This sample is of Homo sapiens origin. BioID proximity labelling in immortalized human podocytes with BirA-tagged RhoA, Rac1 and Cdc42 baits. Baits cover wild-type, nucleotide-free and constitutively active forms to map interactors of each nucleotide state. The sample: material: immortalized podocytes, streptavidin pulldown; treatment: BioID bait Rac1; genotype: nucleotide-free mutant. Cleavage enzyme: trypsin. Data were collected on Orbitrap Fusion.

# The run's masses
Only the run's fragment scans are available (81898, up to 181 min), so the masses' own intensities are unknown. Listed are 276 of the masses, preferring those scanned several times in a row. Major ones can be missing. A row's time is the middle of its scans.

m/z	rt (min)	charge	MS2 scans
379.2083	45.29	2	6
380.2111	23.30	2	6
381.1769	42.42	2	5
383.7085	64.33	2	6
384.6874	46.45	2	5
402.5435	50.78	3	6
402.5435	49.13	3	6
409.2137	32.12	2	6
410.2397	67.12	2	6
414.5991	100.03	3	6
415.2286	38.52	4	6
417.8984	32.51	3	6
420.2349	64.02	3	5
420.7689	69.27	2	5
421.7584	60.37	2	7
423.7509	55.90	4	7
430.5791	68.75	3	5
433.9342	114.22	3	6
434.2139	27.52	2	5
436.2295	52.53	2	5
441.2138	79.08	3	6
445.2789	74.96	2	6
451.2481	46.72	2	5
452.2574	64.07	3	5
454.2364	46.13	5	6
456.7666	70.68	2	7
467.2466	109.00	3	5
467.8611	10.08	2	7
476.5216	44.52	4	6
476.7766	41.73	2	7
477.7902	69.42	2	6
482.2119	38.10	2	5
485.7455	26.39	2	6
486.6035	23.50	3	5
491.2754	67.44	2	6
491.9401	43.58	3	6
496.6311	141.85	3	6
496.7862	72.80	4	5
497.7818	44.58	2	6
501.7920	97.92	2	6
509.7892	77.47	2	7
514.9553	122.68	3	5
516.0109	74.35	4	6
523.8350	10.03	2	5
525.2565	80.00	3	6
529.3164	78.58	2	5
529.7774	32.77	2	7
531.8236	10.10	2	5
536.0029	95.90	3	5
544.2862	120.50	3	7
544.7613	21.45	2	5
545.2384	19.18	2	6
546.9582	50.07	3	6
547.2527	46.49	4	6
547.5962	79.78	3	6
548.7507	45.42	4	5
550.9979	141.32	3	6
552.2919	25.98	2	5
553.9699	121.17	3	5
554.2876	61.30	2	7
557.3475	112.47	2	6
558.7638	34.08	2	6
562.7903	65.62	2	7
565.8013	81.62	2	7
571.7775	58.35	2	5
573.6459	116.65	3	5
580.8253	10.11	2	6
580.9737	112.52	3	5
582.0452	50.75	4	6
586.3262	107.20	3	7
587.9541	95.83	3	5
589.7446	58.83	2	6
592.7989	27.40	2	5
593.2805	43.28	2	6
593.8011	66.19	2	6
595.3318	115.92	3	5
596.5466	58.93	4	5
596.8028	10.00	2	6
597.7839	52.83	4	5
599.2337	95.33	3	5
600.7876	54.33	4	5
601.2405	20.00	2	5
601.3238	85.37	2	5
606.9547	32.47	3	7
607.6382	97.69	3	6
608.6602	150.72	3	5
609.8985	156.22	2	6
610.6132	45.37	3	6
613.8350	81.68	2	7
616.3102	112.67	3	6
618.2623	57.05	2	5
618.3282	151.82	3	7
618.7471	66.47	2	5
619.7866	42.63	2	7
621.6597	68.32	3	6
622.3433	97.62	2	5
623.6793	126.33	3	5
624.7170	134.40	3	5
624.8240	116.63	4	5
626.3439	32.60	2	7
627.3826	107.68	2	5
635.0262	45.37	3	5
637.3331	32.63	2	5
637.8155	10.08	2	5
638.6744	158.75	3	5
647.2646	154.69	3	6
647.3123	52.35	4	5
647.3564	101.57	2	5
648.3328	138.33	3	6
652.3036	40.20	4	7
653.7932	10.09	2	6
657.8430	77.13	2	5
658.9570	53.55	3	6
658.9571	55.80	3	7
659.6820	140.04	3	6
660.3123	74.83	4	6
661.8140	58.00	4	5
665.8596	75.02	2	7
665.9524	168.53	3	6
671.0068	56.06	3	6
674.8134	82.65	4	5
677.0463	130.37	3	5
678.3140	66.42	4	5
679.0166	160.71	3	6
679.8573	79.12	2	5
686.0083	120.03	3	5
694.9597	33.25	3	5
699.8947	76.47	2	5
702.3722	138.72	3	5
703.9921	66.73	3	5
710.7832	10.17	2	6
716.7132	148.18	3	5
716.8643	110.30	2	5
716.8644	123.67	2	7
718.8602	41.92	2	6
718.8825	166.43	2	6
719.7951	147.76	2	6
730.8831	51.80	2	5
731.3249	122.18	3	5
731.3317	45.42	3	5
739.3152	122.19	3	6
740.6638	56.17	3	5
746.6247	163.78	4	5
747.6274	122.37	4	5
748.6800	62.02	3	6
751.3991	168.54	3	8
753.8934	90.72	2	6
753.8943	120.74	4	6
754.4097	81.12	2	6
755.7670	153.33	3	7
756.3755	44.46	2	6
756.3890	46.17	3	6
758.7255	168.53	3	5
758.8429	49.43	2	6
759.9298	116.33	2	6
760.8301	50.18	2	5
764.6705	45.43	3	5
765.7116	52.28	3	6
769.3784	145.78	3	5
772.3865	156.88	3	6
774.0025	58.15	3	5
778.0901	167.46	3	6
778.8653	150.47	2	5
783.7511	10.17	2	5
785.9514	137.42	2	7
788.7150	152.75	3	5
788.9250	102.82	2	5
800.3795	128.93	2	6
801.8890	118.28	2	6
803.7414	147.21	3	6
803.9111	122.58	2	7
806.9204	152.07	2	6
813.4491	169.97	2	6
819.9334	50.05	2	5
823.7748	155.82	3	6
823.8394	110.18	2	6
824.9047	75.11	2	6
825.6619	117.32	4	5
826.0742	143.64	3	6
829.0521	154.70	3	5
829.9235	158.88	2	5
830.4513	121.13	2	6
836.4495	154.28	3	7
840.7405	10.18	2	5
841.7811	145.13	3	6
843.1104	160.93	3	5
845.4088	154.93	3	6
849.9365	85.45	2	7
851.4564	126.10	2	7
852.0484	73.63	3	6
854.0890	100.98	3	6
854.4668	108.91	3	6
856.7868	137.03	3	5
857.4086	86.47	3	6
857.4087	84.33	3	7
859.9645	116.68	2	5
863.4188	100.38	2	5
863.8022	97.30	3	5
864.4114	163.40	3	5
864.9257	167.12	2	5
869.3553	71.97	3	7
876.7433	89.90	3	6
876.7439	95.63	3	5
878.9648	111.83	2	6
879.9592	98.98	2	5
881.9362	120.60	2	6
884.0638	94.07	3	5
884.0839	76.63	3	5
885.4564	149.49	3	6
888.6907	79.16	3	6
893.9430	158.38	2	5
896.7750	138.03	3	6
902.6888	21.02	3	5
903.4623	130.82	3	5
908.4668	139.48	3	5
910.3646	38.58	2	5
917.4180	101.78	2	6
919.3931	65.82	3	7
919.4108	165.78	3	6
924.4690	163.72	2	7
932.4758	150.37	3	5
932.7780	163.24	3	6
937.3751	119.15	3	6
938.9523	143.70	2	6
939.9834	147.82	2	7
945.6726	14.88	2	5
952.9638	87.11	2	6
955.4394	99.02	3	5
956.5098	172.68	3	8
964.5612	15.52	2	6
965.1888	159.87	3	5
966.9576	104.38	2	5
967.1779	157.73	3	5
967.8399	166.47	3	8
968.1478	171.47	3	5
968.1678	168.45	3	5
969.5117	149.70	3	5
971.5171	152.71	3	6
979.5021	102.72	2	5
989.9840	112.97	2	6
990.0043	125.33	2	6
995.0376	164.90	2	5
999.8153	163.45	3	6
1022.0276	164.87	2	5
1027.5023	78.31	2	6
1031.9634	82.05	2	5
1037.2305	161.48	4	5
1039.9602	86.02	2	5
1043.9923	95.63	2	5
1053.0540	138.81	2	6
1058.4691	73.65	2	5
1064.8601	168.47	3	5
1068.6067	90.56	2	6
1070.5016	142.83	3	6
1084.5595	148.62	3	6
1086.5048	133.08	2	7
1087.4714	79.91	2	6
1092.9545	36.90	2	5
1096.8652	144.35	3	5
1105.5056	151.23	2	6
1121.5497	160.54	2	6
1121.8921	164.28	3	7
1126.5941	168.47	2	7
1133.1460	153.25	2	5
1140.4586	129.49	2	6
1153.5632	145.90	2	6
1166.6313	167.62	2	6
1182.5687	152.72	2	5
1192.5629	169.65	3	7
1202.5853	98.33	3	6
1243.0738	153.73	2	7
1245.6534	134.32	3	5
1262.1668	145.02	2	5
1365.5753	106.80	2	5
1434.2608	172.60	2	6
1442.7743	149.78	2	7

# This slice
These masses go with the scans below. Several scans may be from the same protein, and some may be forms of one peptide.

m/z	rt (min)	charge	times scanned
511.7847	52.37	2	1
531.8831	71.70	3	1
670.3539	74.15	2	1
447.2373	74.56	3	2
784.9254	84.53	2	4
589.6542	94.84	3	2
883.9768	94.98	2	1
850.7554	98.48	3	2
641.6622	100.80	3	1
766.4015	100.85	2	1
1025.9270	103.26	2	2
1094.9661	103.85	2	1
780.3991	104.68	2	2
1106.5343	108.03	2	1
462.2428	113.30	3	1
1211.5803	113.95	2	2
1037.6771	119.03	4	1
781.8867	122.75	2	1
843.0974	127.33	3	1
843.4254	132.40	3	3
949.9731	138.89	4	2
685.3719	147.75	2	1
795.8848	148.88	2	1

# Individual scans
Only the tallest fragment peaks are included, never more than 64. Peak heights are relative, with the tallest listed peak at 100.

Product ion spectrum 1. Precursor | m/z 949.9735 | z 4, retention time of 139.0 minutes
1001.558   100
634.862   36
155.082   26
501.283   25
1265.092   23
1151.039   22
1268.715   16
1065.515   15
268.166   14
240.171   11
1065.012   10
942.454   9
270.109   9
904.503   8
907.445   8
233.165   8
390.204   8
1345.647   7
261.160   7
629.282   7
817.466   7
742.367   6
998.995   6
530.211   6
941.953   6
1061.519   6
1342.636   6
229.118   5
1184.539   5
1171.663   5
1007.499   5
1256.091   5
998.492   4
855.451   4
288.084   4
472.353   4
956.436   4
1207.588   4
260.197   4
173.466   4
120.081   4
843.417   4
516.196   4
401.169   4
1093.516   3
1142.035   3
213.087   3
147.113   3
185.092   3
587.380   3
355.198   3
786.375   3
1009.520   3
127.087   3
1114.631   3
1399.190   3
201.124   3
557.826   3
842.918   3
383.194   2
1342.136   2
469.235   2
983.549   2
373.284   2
Possible sequences:
1. FLELGKEEDFHPELESLDGDLDPGLPSTEDVILK (0.99)
Interpreted peaks: imm(F) = 120.081; int PG-CO = 127.087; y1 = 147.113; int PG = 155.082; int PS = 185.092; int SL = 201.124; int DP = 213.087; int LD = 229.118; a2 = 233.165; y2 = 260.197; b2 = 261.160; int PGL = 268.166; int DPG = 270.109; int DGD = 288.084; int GLPS = 355.198; y3 = 373.284; int LDPG = 383.194; b3 = 390.204; int LDGD = 401.169; int PELE = 469.235; y4 = 472.353; y9^2+ = 501.283; int PSTED = 530.211; y10^2+ = 557.826; y5 = 587.380; int PSTEDV = 629.282; y12^2+ = 634.862; b13^2+ = 786.375; y7 = 817.466; b14^2+ = 842.918; b14^2+ M+1 = 843.417; y8 = 904.503; b15^2+ = 907.445; b16-H2O^2+ = 941.953; b16-H2O^2+ M+1 = 942.454; y9-H2O = 983.549; b17-H2O^2+ = 998.492; b17-NH3^2+ = 998.995; y9 = 1001.558; b17^2+ = 1007.499; b9 = 1061.519; b18^2+ = 1065.012; b18^2+ M+1 = 1065.515; b19^2+ = 1093.516; y10 = 1114.631; b20-H2O^2+ = 1142.035; b20^2+ = 1151.039; y11 = 1171.663; b21^2+ = 1207.588; b22-H2O^2+ = 1256.091; b22^2+ = 1265.092; y12 = 1268.715; b24^2+ = 1342.136; b24^2+ M+1 = 1342.636; b11 = 1345.647

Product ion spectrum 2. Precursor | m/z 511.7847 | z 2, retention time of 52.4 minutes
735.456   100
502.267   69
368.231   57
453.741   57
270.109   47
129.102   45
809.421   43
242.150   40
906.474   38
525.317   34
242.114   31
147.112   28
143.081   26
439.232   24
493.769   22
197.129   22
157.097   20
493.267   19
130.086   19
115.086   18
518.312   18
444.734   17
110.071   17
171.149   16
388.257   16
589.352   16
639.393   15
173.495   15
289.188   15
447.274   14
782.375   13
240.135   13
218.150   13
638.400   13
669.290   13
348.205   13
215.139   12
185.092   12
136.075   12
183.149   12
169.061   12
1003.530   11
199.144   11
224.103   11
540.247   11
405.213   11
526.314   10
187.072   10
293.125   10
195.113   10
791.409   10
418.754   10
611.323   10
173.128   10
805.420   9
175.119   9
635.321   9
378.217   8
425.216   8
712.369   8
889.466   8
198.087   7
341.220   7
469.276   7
Possible sequences:
1. (fo)-GTTPLHVAAK (0.85)
2. something else (0.15)
Interpreted peaks: imm(H) = 110.071; y1-H2O = 129.102; y1-NH3 = 130.086; y1 = 147.112; b2-H2O = 169.061; b2 = 187.072; y2 = 218.150; int VAA = 242.150; b3-H2O = 270.109; y3 = 289.188; int PLH = 348.205; y7^2+ = 368.231; y4 = 388.257; y8^2+ = 418.754; int PLHV = 447.274; y9^2+ = 469.276; int PLHVA = 518.312; y5 = 525.317; int PLHVAA = 589.352; b6 = 635.321; y6 = 638.400; y7 = 735.456; b8 = 805.420

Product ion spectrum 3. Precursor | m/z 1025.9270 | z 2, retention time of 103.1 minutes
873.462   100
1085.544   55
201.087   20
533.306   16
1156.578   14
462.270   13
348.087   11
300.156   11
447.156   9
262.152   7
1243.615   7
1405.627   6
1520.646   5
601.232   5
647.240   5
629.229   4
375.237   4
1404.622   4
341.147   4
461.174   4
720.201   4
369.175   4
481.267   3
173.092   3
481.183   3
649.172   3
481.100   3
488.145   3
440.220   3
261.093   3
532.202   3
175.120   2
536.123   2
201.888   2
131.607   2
Possible sequences:
1. AEVC(cm)ADC(cm)SAPDPGWASISR (0.99)
Interpreted peaks: a2 = 173.092; y1 = 175.120; b2 = 201.087; int VC(cm) = 261.093; y2 = 262.152; b3 = 300.156; int C(cm)AD = 348.087; y3 = 375.237; int VC(cm)AD = 447.156; b4 = 461.174; y4 = 462.270; b5 = 532.202; y5 = 533.306; b6-H2O = 629.229; b6 = 647.240; y8 = 873.462; y10 = 1085.544; y11 = 1156.578; y12 = 1243.615; y13 = 1404.622; y13 M+1 = 1405.627

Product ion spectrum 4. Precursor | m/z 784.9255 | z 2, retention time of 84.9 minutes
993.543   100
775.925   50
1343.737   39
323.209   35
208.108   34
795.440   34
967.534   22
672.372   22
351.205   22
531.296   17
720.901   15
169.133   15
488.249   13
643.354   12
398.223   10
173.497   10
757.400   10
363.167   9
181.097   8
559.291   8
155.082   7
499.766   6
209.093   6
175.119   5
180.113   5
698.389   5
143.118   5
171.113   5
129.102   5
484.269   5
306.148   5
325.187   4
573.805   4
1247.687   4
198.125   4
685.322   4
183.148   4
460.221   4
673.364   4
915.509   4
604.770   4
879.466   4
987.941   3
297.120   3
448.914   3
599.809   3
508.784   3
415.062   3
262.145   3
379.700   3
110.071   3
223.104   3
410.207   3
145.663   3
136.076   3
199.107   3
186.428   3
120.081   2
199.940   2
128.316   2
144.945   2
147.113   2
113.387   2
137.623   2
Possible sequences:
1. QPPGPVPTPPLPSER (0.99)
Interpreted peaks: int PG = 155.082; int PT-CO = 171.113; y1 = 175.119; int PT-H2O = 181.097; a2 = 198.125; int PT = 199.107; b2-H2O = 208.108; b2-NH3 = 209.093; b3-NH3 = 306.148; int PGPV = 351.205; b4-NH3 = 363.167; y7^2+ = 398.223; b5-NH3 = 460.221; y4 = 488.249; b6-NH3 = 559.291; y13^2+ = 672.372; b7 = 673.364; y6 = 698.389; y14^2+ = 720.901; b8-NH3 = 757.400; prec-H2O^2+ = 775.925; y7 = 795.440; y8-NH3 = 879.466; y9 = 993.543; b13-H2O = 1247.687; y13 = 1343.737

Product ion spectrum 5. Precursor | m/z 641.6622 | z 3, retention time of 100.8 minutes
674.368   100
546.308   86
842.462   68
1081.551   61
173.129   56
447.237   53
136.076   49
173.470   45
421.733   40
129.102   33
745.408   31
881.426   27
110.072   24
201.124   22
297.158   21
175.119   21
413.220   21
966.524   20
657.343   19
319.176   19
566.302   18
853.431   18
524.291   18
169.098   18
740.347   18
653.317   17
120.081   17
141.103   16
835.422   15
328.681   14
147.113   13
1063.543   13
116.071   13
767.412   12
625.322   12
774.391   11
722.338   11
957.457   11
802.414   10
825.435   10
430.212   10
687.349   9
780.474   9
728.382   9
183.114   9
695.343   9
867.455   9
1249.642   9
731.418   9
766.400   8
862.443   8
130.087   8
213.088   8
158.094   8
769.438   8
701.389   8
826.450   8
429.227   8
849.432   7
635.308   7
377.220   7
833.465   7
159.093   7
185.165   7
Possible sequences:
1. SIWEHSLLDPAQVQSGR (0.99)
Interpreted peaks: imm(H) = 110.072; y1-NH3 = 158.094; imm(W) = 159.093; a2 = 173.129; y1 = 175.119; b2-H2O = 183.114; b2 = 201.124; int PAQ = 297.158; y3 = 319.176; y6-H2O^2+ = 328.681; y8-NH3^2+ = 413.220; y8^2+ = 421.733; y4-H2O = 429.227; y4-NH3 = 430.212; y4 = 447.237; int PAQVQ = 524.291; y5 = 546.308; b11^2+ = 625.322; b5-H2O = 635.308; b5 = 653.317; y6-NH3 = 657.343; y6 = 674.368; b6-H2O = 722.338; y7-NH3 = 728.382; b6 = 740.347; y7 = 745.408; y8-NH3 = 825.435; b7-H2O = 835.422; y8 = 842.462; b7 = 853.431; b8 = 966.524; b9-H2O = 1063.543; b9 = 1081.551; b11 = 1249.642

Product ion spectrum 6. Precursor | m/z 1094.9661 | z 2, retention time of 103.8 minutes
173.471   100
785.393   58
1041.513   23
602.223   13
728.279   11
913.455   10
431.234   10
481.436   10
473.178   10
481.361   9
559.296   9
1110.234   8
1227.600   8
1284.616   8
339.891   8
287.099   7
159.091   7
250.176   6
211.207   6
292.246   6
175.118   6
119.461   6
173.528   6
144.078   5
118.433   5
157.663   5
Possible sequences:
1. (fo)-SGNWESSEGWGAQPEGAGAQR (0.80)
2. S(fo)GNWESSEGWGAQPEGAGAQR (0.05)
These differ only in where the modification sits.
Interpreted peaks, taking the likeliest candidate: imm(W) = 159.091; y1 = 175.118; b3 = 287.099; y4 = 431.234; b4 = 473.178; y6 = 559.296; b5 = 602.223; y8 = 785.393; y9 = 913.455; y11 = 1041.513; y12 = 1227.600; y13 = 1284.616

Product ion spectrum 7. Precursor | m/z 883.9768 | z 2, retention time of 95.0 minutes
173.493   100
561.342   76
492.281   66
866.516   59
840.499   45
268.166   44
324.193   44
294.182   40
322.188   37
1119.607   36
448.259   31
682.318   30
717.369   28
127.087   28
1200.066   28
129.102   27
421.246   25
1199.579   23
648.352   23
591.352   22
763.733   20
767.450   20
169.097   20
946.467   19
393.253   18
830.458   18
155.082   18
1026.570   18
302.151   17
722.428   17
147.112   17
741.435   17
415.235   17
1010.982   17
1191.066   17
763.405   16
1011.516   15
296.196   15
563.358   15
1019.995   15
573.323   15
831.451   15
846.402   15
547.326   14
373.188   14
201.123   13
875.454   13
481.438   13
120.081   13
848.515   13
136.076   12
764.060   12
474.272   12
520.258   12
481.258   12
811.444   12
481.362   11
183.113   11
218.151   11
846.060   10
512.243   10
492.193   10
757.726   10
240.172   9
Possible sequences:
1. FPGFAKPGTEQYLLAK (0.90)
Interpreted peaks: imm(F) = 120.081; y1-H2O = 129.102; imm(Y) = 136.076; y1 = 147.112; y2-NH3 = 201.123; y2 = 218.151; b3 = 302.151; b5 = 520.258; b6 = 648.352; y10 = 1119.607

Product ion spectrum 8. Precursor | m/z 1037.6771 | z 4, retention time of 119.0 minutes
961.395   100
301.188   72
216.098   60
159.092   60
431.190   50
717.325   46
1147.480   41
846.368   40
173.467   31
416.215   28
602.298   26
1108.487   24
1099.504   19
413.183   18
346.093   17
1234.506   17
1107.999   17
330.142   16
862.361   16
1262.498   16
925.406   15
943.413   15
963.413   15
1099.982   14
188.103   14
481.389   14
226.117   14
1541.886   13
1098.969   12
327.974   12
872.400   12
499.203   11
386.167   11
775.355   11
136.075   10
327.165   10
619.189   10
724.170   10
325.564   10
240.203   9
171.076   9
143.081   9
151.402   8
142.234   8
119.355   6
Possible sequences:
1. NTNTPNNWDTAFGHPQAYQGPATGDDDDWDEDWDGPK (0.90)
Interpreted peaks: imm(Y) = 136.075; imm(W) = 159.092; a2 = 188.103; b2 = 216.098; y3 = 301.188; int GPAT = 327.165; b3 = 330.142; int DDD = 346.093; b4-H2O = 413.183; y4 = 416.215; b4 = 431.190; y5 = 602.298; y6 = 717.325; y7 = 846.368; b17-NH3^2+ = 925.406; y8 = 961.395; b20-H2O^2+ = 1098.969; b20^2+ = 1107.999; y9 = 1147.480; y10 = 1262.498

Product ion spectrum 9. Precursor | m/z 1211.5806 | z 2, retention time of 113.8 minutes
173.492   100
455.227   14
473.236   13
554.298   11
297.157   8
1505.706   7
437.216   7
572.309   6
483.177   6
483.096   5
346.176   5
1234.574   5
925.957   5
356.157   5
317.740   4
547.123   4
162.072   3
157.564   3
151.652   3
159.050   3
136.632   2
Possible sequences:
1. GVSASAVPFTPSSPLLSC(cm)SQEGSR (0.60)
2. something else (0.40)
Interpreted peaks: b4-H2O = 297.157; int PFT = 346.176; b6-H2O = 455.227; b6 = 473.236; b7-H2O = 554.298; b7 = 572.309; y11 = 1234.574; y14 = 1505.706

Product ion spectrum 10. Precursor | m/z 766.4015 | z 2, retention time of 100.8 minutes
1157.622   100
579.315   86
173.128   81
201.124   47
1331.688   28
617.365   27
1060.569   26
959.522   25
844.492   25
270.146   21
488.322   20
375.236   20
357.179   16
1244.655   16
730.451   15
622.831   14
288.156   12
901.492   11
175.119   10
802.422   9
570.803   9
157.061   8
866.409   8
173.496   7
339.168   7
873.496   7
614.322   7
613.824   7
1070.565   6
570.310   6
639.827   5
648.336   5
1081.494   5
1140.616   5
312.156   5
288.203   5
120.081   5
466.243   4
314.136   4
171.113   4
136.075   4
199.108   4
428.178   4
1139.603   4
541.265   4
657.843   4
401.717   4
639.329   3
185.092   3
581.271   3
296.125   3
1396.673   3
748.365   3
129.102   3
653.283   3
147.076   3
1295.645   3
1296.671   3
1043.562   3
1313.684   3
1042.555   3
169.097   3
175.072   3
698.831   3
Possible sequences:
1. SLSSPTDNLELSLR (0.99)
Interpreted peaks: int SS-CO = 147.076; int SS-H2O = 157.061; int PT-CO = 171.113; a2 = 173.128; int SS = 175.072; y1 = 175.119; int SP = 185.092; int PT = 199.108; b2 = 201.124; b3-H2O = 270.146; b3 = 288.156; y2 = 288.203; int PTD-H2O = 296.125; int PTD = 314.136; b4-H2O = 357.179; y3 = 375.236; int PTDN = 428.178; y4 = 488.322; int PTDNL = 541.265; y10-H2O^2+ = 570.310; y10-NH3^2+ = 570.803; y10^2+ = 579.315; y11-H2O^2+ = 613.824; y11-NH3^2+ = 614.322; y5 = 617.365; y11^2+ = 622.831; y6 = 730.451; y7 = 844.492; y8 = 959.522; y9-H2O = 1042.555; y9-H2O M+1 = 1043.562; y9 = 1060.569; y10-H2O = 1139.603; y10-H2O M+1 = 1140.616; y10 = 1157.622; y11 = 1244.655; y12-H2O = 1313.684; y12 = 1331.688
Likely also present: QRPYSVAVPAFSQGLDDYGAR, charge 3, m/z 766.38; its peaks: y4 = 466.243; y5 = 581.271; b7 = 802.422; y8 = 866.409; b8 = 901.492; y10 = 1081.494

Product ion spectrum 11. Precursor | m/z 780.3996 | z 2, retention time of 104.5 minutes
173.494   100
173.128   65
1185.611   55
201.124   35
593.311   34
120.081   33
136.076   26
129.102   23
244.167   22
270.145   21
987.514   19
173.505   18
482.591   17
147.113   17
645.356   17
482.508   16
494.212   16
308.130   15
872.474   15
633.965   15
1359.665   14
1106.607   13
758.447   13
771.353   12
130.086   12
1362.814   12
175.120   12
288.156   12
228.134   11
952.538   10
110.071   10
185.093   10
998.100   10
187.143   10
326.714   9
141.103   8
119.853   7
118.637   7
Against scan 10, the neutral mass is about 28.00 Da heavier. The peaks in common include scan 10's b2, b3 and y1. Moved by the same mass: scan 10's y5 to 645.356, y6 to 758.447, y7 to 872.474, y8 to 987.514, y10 to 1185.611.
Possible sequences:
1. SLSSPTDNLELS(fo)LR (0.85)
2. something else (0.15)
Interpreted peaks: a2 = 173.128; y1 = 175.120; int SP = 185.093; b2 = 201.124; int NL = 228.134; b3-H2O = 270.145; b3 = 288.156; y10^2+ = 593.311; y5 = 645.356; y6 = 758.447; y7 = 872.474; y8 = 987.514; y10 = 1185.611; y12 = 1359.665

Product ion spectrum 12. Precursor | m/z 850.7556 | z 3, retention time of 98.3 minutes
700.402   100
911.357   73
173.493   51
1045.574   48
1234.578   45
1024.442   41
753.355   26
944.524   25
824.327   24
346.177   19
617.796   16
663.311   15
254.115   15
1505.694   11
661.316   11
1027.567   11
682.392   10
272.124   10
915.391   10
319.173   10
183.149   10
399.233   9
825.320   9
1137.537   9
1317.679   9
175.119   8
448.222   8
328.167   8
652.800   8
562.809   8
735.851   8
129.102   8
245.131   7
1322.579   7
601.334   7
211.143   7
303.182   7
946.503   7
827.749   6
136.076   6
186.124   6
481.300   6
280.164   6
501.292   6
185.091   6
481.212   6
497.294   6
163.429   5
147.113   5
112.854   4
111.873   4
Possible sequences:
1. KGVSASAVPFTPSSPLLSC(cm)SQEGSR (0.99)
Interpreted peaks: y1 = 175.119; int PS = 185.091; b2 = 186.124; int PF = 245.131; int PSS-H2O = 254.115; int PSS = 272.124; y3 = 319.173; int PFT-H2O = 328.167; int PFT = 346.177; b9^2+ = 399.233; y4 = 448.222; b12-H2O^2+ = 562.809; b7 = 601.334; y11^2+ = 617.796; y12-NH3^2+ = 652.800; y12^2+ = 661.316; y6 = 663.311; b8-H2O = 682.392; b8 = 700.402; y14^2+ = 753.355; y7 = 824.327; y8 = 911.357; b10 = 944.524; y9 = 1024.442; b11-H2O = 1027.567; b11 = 1045.574; y10 = 1137.537; y11 = 1234.578; y14 = 1505.694

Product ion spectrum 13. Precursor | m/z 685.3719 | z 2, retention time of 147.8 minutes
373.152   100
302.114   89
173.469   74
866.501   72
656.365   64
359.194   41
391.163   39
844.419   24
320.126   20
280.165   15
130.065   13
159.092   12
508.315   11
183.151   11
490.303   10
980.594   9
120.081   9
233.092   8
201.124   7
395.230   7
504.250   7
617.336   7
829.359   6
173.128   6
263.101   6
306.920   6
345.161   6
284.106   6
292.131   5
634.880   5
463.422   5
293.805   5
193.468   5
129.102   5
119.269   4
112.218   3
Possible sequences:
1. (fo)-FGSAIPIPSLPDK (0.85)
2. something else (0.15)
Interpreted peaks: imm(F) = 120.081; y1-H2O = 129.102; int SL-CO = 173.128; int SL = 201.124; b2 = 233.092; a3 = 292.131; b3-H2O = 302.114; b3 = 320.126; y3 = 359.194; b4-H2O = 373.152; b4 = 391.163; int PIPS = 395.230; b5 = 504.250; int PIPSL = 508.315; y6 = 656.365; y8 = 866.501

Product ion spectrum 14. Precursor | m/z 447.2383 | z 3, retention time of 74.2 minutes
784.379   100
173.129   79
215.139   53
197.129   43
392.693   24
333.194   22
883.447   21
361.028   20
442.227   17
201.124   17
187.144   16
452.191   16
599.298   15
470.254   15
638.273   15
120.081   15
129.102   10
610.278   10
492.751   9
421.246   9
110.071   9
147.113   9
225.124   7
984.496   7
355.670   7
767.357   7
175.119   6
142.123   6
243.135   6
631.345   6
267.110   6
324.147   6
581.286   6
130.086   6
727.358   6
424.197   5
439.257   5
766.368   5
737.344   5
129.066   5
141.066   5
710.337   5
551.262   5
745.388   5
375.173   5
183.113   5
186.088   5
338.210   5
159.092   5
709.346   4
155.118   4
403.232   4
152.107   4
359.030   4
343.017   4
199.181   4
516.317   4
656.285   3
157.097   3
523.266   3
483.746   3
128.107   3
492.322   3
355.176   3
Possible sequences:
1. ELLTVGQEHWK (0.99)
Interpreted peaks: imm(H) = 110.071; y1-H2O = 129.102; y1-NH3 = 130.086; y1 = 147.113; int VG = 157.097; imm(W) = 159.092; int TV-CO = 173.129; int TV-H2O = 183.113; int GQ = 186.088; int TV = 201.124; a2 = 215.139; b2-H2O = 225.124; b2 = 243.135; int EH = 267.110; int HW = 324.147; y2 = 333.194; b3-H2O = 338.210; y5-H2O^2+ = 355.176; y5-NH3^2+ = 355.670; y6^2+ = 392.693; b4-H2O = 439.257; y7^2+ = 442.227; int GQEH = 452.191; y3 = 470.254; y8-H2O^2+ = 483.746; y8^2+ = 492.751; y4-H2O = 581.286; y4 = 599.298; y5-H2O = 709.346; y5 = 727.358; y6-H2O = 766.368; y6-NH3 = 767.357; y6 = 784.379; y7 = 883.447; y8 = 984.496

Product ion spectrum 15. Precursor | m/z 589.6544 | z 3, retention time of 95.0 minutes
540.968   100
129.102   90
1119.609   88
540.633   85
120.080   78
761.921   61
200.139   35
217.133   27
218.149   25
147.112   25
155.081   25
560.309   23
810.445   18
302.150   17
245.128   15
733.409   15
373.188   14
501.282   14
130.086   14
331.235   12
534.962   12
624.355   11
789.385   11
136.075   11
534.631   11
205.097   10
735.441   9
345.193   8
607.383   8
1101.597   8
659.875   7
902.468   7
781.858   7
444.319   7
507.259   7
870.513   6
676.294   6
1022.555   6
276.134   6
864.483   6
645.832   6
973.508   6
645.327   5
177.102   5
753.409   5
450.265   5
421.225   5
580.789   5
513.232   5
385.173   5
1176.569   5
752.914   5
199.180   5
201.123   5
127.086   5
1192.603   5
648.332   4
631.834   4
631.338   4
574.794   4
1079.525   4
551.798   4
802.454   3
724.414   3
Same neutral mass as scan 7, in a different charge state and at about the same time. Shared peaks include that scan's b3, y1, y2 and y10.
Possible sequences:
1. FPGFAKPGTEQYLLAK (0.99)
Interpreted peaks: imm(F) = 120.080; int PG-CO = 127.086; y1-H2O = 129.102; y1-NH3 = 130.086; imm(Y) = 136.075; y1 = 147.112; int PG = 155.081; int GF-CO = 177.102; y2-H2O = 200.139; y2-NH3 = 201.123; int GF = 205.097; a2 = 217.133; y2 = 218.149; b2 = 245.128; int GFA = 276.134; b3 = 302.150; y3 = 331.235; int PGFA = 373.188; int PGTE = 385.173; y4 = 444.319; int PGFAK = 501.282; int PGTEQ = 513.232; y15^3+ = 540.633; y15^3+ M+1 = 540.968; y10-NH3^2+ = 551.798; y10^2+ = 560.309; b11^2+ = 580.789; y5 = 607.383; y11^2+ = 624.355; y12^2+ = 659.875; int PGTEQY = 676.294; y13^2+ = 733.409; y6 = 735.441; y14-H2O^2+ = 752.914; y14-NH3^2+ = 753.409; y14^2+ = 761.921; y15^2+ = 810.445; y7 = 864.483; y9 = 1022.555; y10-H2O = 1101.597; y10 = 1119.609

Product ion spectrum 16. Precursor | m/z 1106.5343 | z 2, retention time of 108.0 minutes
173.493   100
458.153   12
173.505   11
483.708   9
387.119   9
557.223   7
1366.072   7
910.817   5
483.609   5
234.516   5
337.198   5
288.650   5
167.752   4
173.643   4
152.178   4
Possible sequences:
1. (fo)-ENDAVWLATQNHSTLVTER (0.40)
2. something else (0.60)
Interpreted peaks: b3 = 387.119; b4 = 458.153; b5 = 557.223

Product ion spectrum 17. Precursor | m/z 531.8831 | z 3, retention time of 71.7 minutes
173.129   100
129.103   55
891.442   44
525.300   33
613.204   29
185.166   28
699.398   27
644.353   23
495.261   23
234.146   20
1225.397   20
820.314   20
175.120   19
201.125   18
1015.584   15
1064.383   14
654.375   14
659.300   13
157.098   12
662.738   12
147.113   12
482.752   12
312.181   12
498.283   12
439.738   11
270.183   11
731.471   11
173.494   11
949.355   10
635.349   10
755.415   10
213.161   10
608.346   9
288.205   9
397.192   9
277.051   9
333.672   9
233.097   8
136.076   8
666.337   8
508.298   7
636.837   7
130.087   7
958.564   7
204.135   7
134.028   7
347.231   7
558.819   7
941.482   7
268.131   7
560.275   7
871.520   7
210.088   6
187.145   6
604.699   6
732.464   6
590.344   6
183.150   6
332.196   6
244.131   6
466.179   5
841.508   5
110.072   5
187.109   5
Possible sequences:
1. GVLVC(cm)DEC(cm)C(cm)SVHR (0.99)
Interpreted peaks: imm(H) = 110.072; a2 = 129.103; b2 = 157.098; y1 = 175.120; b3 = 270.183; y2 = 312.181; y7-H2O^2+ = 466.179; y4 = 498.283; y9^2+ = 613.204; y5 = 659.300; y10^2+ = 662.738; y6 = 820.314; y7 = 949.355; y8 = 1064.383; y9 = 1225.397

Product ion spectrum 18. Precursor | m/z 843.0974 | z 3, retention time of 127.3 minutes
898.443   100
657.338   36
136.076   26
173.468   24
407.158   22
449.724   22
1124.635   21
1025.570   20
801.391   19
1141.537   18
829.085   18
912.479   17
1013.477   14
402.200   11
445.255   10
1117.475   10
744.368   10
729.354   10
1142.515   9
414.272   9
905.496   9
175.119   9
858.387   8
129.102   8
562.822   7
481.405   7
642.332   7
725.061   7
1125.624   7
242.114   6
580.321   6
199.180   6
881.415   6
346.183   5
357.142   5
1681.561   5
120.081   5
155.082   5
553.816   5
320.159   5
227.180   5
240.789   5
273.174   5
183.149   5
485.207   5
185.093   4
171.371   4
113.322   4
Possible sequences:
1. AGQTLQAELLVVYGADPGSPDVNGR (0.99)
Interpreted peaks: imm(Y) = 136.076; int PG = 155.082; y1 = 175.119; int SP = 185.093; int PGS = 242.114; y6-H2O^2+ = 320.159; y3 = 346.183; int DPGS = 357.142; int YGAD = 407.158; y4 = 445.255; y9^2+ = 449.724; y6 = 657.338; y7 = 744.368; y8 = 801.391; y9-NH3 = 881.415; y9 = 898.443; b9 = 912.479; y10 = 1013.477; b10 = 1025.570; b11 = 1124.635; y12 = 1141.537

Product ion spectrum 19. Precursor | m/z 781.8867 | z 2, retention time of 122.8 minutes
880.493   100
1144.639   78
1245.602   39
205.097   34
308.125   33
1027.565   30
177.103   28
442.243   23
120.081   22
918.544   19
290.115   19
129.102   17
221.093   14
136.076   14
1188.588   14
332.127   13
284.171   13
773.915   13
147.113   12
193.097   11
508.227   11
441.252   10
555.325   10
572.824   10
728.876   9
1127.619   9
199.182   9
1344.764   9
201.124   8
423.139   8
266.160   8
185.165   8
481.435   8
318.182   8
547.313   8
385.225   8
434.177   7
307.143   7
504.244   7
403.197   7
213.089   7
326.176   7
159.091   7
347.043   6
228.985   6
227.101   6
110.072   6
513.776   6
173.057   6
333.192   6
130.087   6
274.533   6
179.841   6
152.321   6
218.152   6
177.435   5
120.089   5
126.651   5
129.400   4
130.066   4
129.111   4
Possible sequences:
1. GFLGC(cm)FPDIIGTHK (0.99)
Interpreted peaks: imm(H) = 110.072; imm(F) = 120.081; y1-H2O = 129.102; y1-NH3 = 130.087; y1 = 147.113; a2 = 177.103; b2 = 205.097; int PD = 213.089; y2 = 284.171; b3 = 318.182; int LGC(cm) = 332.127; y3 = 385.225; y4 = 442.243; y5 = 555.325; y8 = 880.493; y9 = 1027.565; y10 = 1188.588; y11 = 1245.602

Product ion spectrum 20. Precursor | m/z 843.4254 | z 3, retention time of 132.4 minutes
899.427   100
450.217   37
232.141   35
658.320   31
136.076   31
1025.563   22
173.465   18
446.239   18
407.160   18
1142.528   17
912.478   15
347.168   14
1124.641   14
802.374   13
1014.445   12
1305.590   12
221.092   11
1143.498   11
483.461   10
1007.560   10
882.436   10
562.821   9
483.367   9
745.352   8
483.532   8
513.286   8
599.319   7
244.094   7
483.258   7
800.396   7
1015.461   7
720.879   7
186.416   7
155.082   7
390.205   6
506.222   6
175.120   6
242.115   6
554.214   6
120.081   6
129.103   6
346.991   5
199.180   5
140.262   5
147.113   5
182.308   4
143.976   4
Against scan 18, this peptide measures about 0.98 Da heavier. Recurring here: scan 18's b9, b10, b11 and y1. Shifted by that mass: scan 18's y3 to 347.168, y4 to 446.239, y6 to 658.320, y7 to 745.352, y8 to 802.374.
Possible sequences:
1. AGQTLQAELLVVYGADPGSPDVN(deam)GR (0.99)
Interpreted peaks: imm(Y) = 136.076; int PG = 155.082; y1 = 175.120; int YG = 221.092; y2 = 232.141; int PGS = 242.115; int GAD = 244.094; y3 = 347.168; int YGAD = 407.160; y4 = 446.239; y9^2+ = 450.217; b6 = 599.319; y6 = 658.320; y7 = 745.352; y16-NH3^2+ = 800.396; y8 = 802.374; y9 = 899.427; b9 = 912.478; b10-H2O = 1007.560; y10 = 1014.445; b10 = 1025.563; b11 = 1124.641; y12 = 1142.528; y13 = 1305.590

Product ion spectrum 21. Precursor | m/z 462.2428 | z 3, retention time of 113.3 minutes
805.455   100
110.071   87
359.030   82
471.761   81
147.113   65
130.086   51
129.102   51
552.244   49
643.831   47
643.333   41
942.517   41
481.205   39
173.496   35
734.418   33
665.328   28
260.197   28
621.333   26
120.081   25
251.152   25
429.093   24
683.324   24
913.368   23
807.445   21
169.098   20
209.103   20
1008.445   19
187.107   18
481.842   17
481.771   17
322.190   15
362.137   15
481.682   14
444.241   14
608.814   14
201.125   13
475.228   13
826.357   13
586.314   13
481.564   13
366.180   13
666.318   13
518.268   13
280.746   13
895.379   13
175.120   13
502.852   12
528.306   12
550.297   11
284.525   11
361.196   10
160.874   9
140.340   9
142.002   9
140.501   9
Possible sequences:
1. VDDIHAIC(cm)SLLK (0.99)
Interpreted peaks: imm(H) = 110.071; y1-H2O = 129.102; y1-NH3 = 130.086; y1 = 147.113; a2 = 187.107; int SL = 201.125; int HA = 209.103; int IH = 251.152; y2 = 260.197; int IHA = 322.190; int DIH = 366.180; y8^2+ = 471.761; int IC(cm)SL = 475.228; int DDIH = 481.205; y9^2+ = 528.306; y5 = 621.333; y11^2+ = 643.333; y11^2+ M+1 = 643.831; y6 = 734.418; y7 = 805.455; y8 = 942.517

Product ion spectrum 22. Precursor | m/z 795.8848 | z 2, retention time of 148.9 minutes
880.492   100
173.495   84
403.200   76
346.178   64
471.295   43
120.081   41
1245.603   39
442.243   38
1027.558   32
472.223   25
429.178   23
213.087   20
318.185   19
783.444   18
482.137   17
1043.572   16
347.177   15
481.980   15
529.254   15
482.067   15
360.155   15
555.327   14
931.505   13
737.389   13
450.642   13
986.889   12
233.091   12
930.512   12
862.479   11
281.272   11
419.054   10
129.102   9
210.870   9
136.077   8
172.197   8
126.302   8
Compared with scan 19, the neutral mass is about 28.00 Da heavier. Shared peaks include scan 19's y4, y5, y8, y9 and y11. Shifted by that mass: that scan's b2 to 233.091, b3 to 346.178.
Possible sequences:
1. (fo)-GFLGC(cm)FPDIIGTHK (0.90)
Interpreted peaks: imm(F) = 120.081; y1-H2O = 129.102; int PD = 213.087; b2 = 233.091; a3 = 318.185; b3 = 346.178; int FPD = 360.155; b4 = 403.200; y4 = 442.243; y5 = 555.327; y7 = 783.444; y8-H2O = 862.479; y8 = 880.492; y9 = 1027.558; y11 = 1245.603

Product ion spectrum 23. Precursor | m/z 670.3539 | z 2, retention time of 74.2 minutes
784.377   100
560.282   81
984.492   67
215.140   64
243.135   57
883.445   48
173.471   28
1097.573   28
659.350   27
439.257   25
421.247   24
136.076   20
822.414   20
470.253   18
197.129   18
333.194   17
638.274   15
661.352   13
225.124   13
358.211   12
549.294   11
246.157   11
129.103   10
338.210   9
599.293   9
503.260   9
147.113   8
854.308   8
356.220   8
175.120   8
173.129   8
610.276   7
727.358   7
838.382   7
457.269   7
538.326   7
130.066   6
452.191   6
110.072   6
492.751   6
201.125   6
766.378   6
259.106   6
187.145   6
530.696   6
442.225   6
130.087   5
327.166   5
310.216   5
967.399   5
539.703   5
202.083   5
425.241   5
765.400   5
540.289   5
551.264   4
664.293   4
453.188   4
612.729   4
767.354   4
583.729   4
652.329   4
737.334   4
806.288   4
The same neutral mass as scan 14, at another charge and at about the same time. Recurring here: that scan's y3, y4, y5, y6, y7, y7^2+, y8 and y8^2+.
Possible sequences:
1. ELLTVGQEHWK (0.99)
Interpreted peaks: imm(H) = 110.072; y1-H2O = 129.103; y1-NH3 = 130.087; y1 = 147.113; int TV-CO = 173.129; int TV = 201.125; a2 = 215.140; b2-H2O = 225.124; b2 = 243.135; y2 = 333.194; b3-H2O = 338.210; b3 = 356.220; b4-H2O = 439.257; y7^2+ = 442.225; int GQEH = 452.191; int EHW = 453.188; b4 = 457.269; y3 = 470.253; y8^2+ = 492.751; b5-H2O = 538.326; y9-H2O^2+ = 540.289; y9^2+ = 549.294; y4 = 599.293; prec-H2O^2+ = 661.352; y5 = 727.358; y6-NH3 = 767.354; y6 = 784.377; y7 = 883.445; y8 = 984.492; y9 = 1097.573

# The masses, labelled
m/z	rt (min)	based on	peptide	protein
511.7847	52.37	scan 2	(fo)-GTTPLHVAAK	GIT1
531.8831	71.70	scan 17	GVLVC(cm)DEC(cm)C(cm)SVHR	GIT1
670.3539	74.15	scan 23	ELLTVGQEHWK	SNX9
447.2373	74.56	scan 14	ELLTVGQEHWK	SNX9
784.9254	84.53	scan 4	QPPGPVPTPPLPSER	GIT1
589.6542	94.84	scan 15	FPGFAKPGTEQYLLAK	SNX9
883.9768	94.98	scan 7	FPGFAKPGTEQYLLAK	SNX9
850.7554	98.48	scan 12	KGVSASAVPFTPSSPLLSC(cm)SQEGSR	GIT1
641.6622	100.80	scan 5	SIWEHSLLDPAQVQSGR	GIT1
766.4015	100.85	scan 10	SLSSPTDNLELSLR	GIT1
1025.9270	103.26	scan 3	AEVC(cm)ADC(cm)SAPDPGWASISR	GIT1
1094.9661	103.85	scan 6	(fo)-SGNWESSEGWGAQPEGAGAQR (site uncertain)	SNX9
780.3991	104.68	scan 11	SLSSPTDNLELS(fo)LR	GIT1
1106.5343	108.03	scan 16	(fo)-ENDAVWLATQNHSTLVTER (only a guess)	GIT1, if the peptide is right
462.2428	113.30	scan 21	VDDIHAIC(cm)SLLK	RACGAP1
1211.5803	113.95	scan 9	GVSASAVPFTPSSPLLSC(cm)SQEGSR (uncertain)	GIT1, if the peptide is right
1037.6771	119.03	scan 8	NTNTPNNWDTAFGHPQAYQGPATGDDDDWDEDWDGPK	SNX9
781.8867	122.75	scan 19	GFLGC(cm)FPDIIGTHK	SNX9
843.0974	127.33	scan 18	AGQTLQAELLVVYGADPGSPDVNGR	GIT1
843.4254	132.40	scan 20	AGQTLQAELLVVYGADPGSPDVN(deam)GR	GIT1
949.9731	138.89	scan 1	FLELGKEEDFHPELESLDGDLDPGLPSTEDVILK	GIT1
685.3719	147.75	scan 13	(fo)-FGSAIPIPSLPDK	SNX9
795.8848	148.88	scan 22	(fo)-GFLGC(cm)FPDIIGTHK	SNX9

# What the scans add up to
- Scans 1, 2, 3, 4, 5, 10, 11, 12, 17, 18 and 20: 9 peptides of ARF GTPase-activating protein GIT1 (GIT1, Q9Y2X7). These scans cover residues 8-39, 74-90, 167-201, 359-372, 473-487, 558-582 and 615-648 of its 761 residues. Scans 9 and 16 may belong here too.
- Scans 6, 7, 8, 13, 14, 15, 19, 22 and 23: 6 peptides of Sorting nexin-9 (SNX9, Q9Y5X1). These scans cover residues 116-173, 208-223, 301-313, 415-425 and 498-511 of its 595 residues.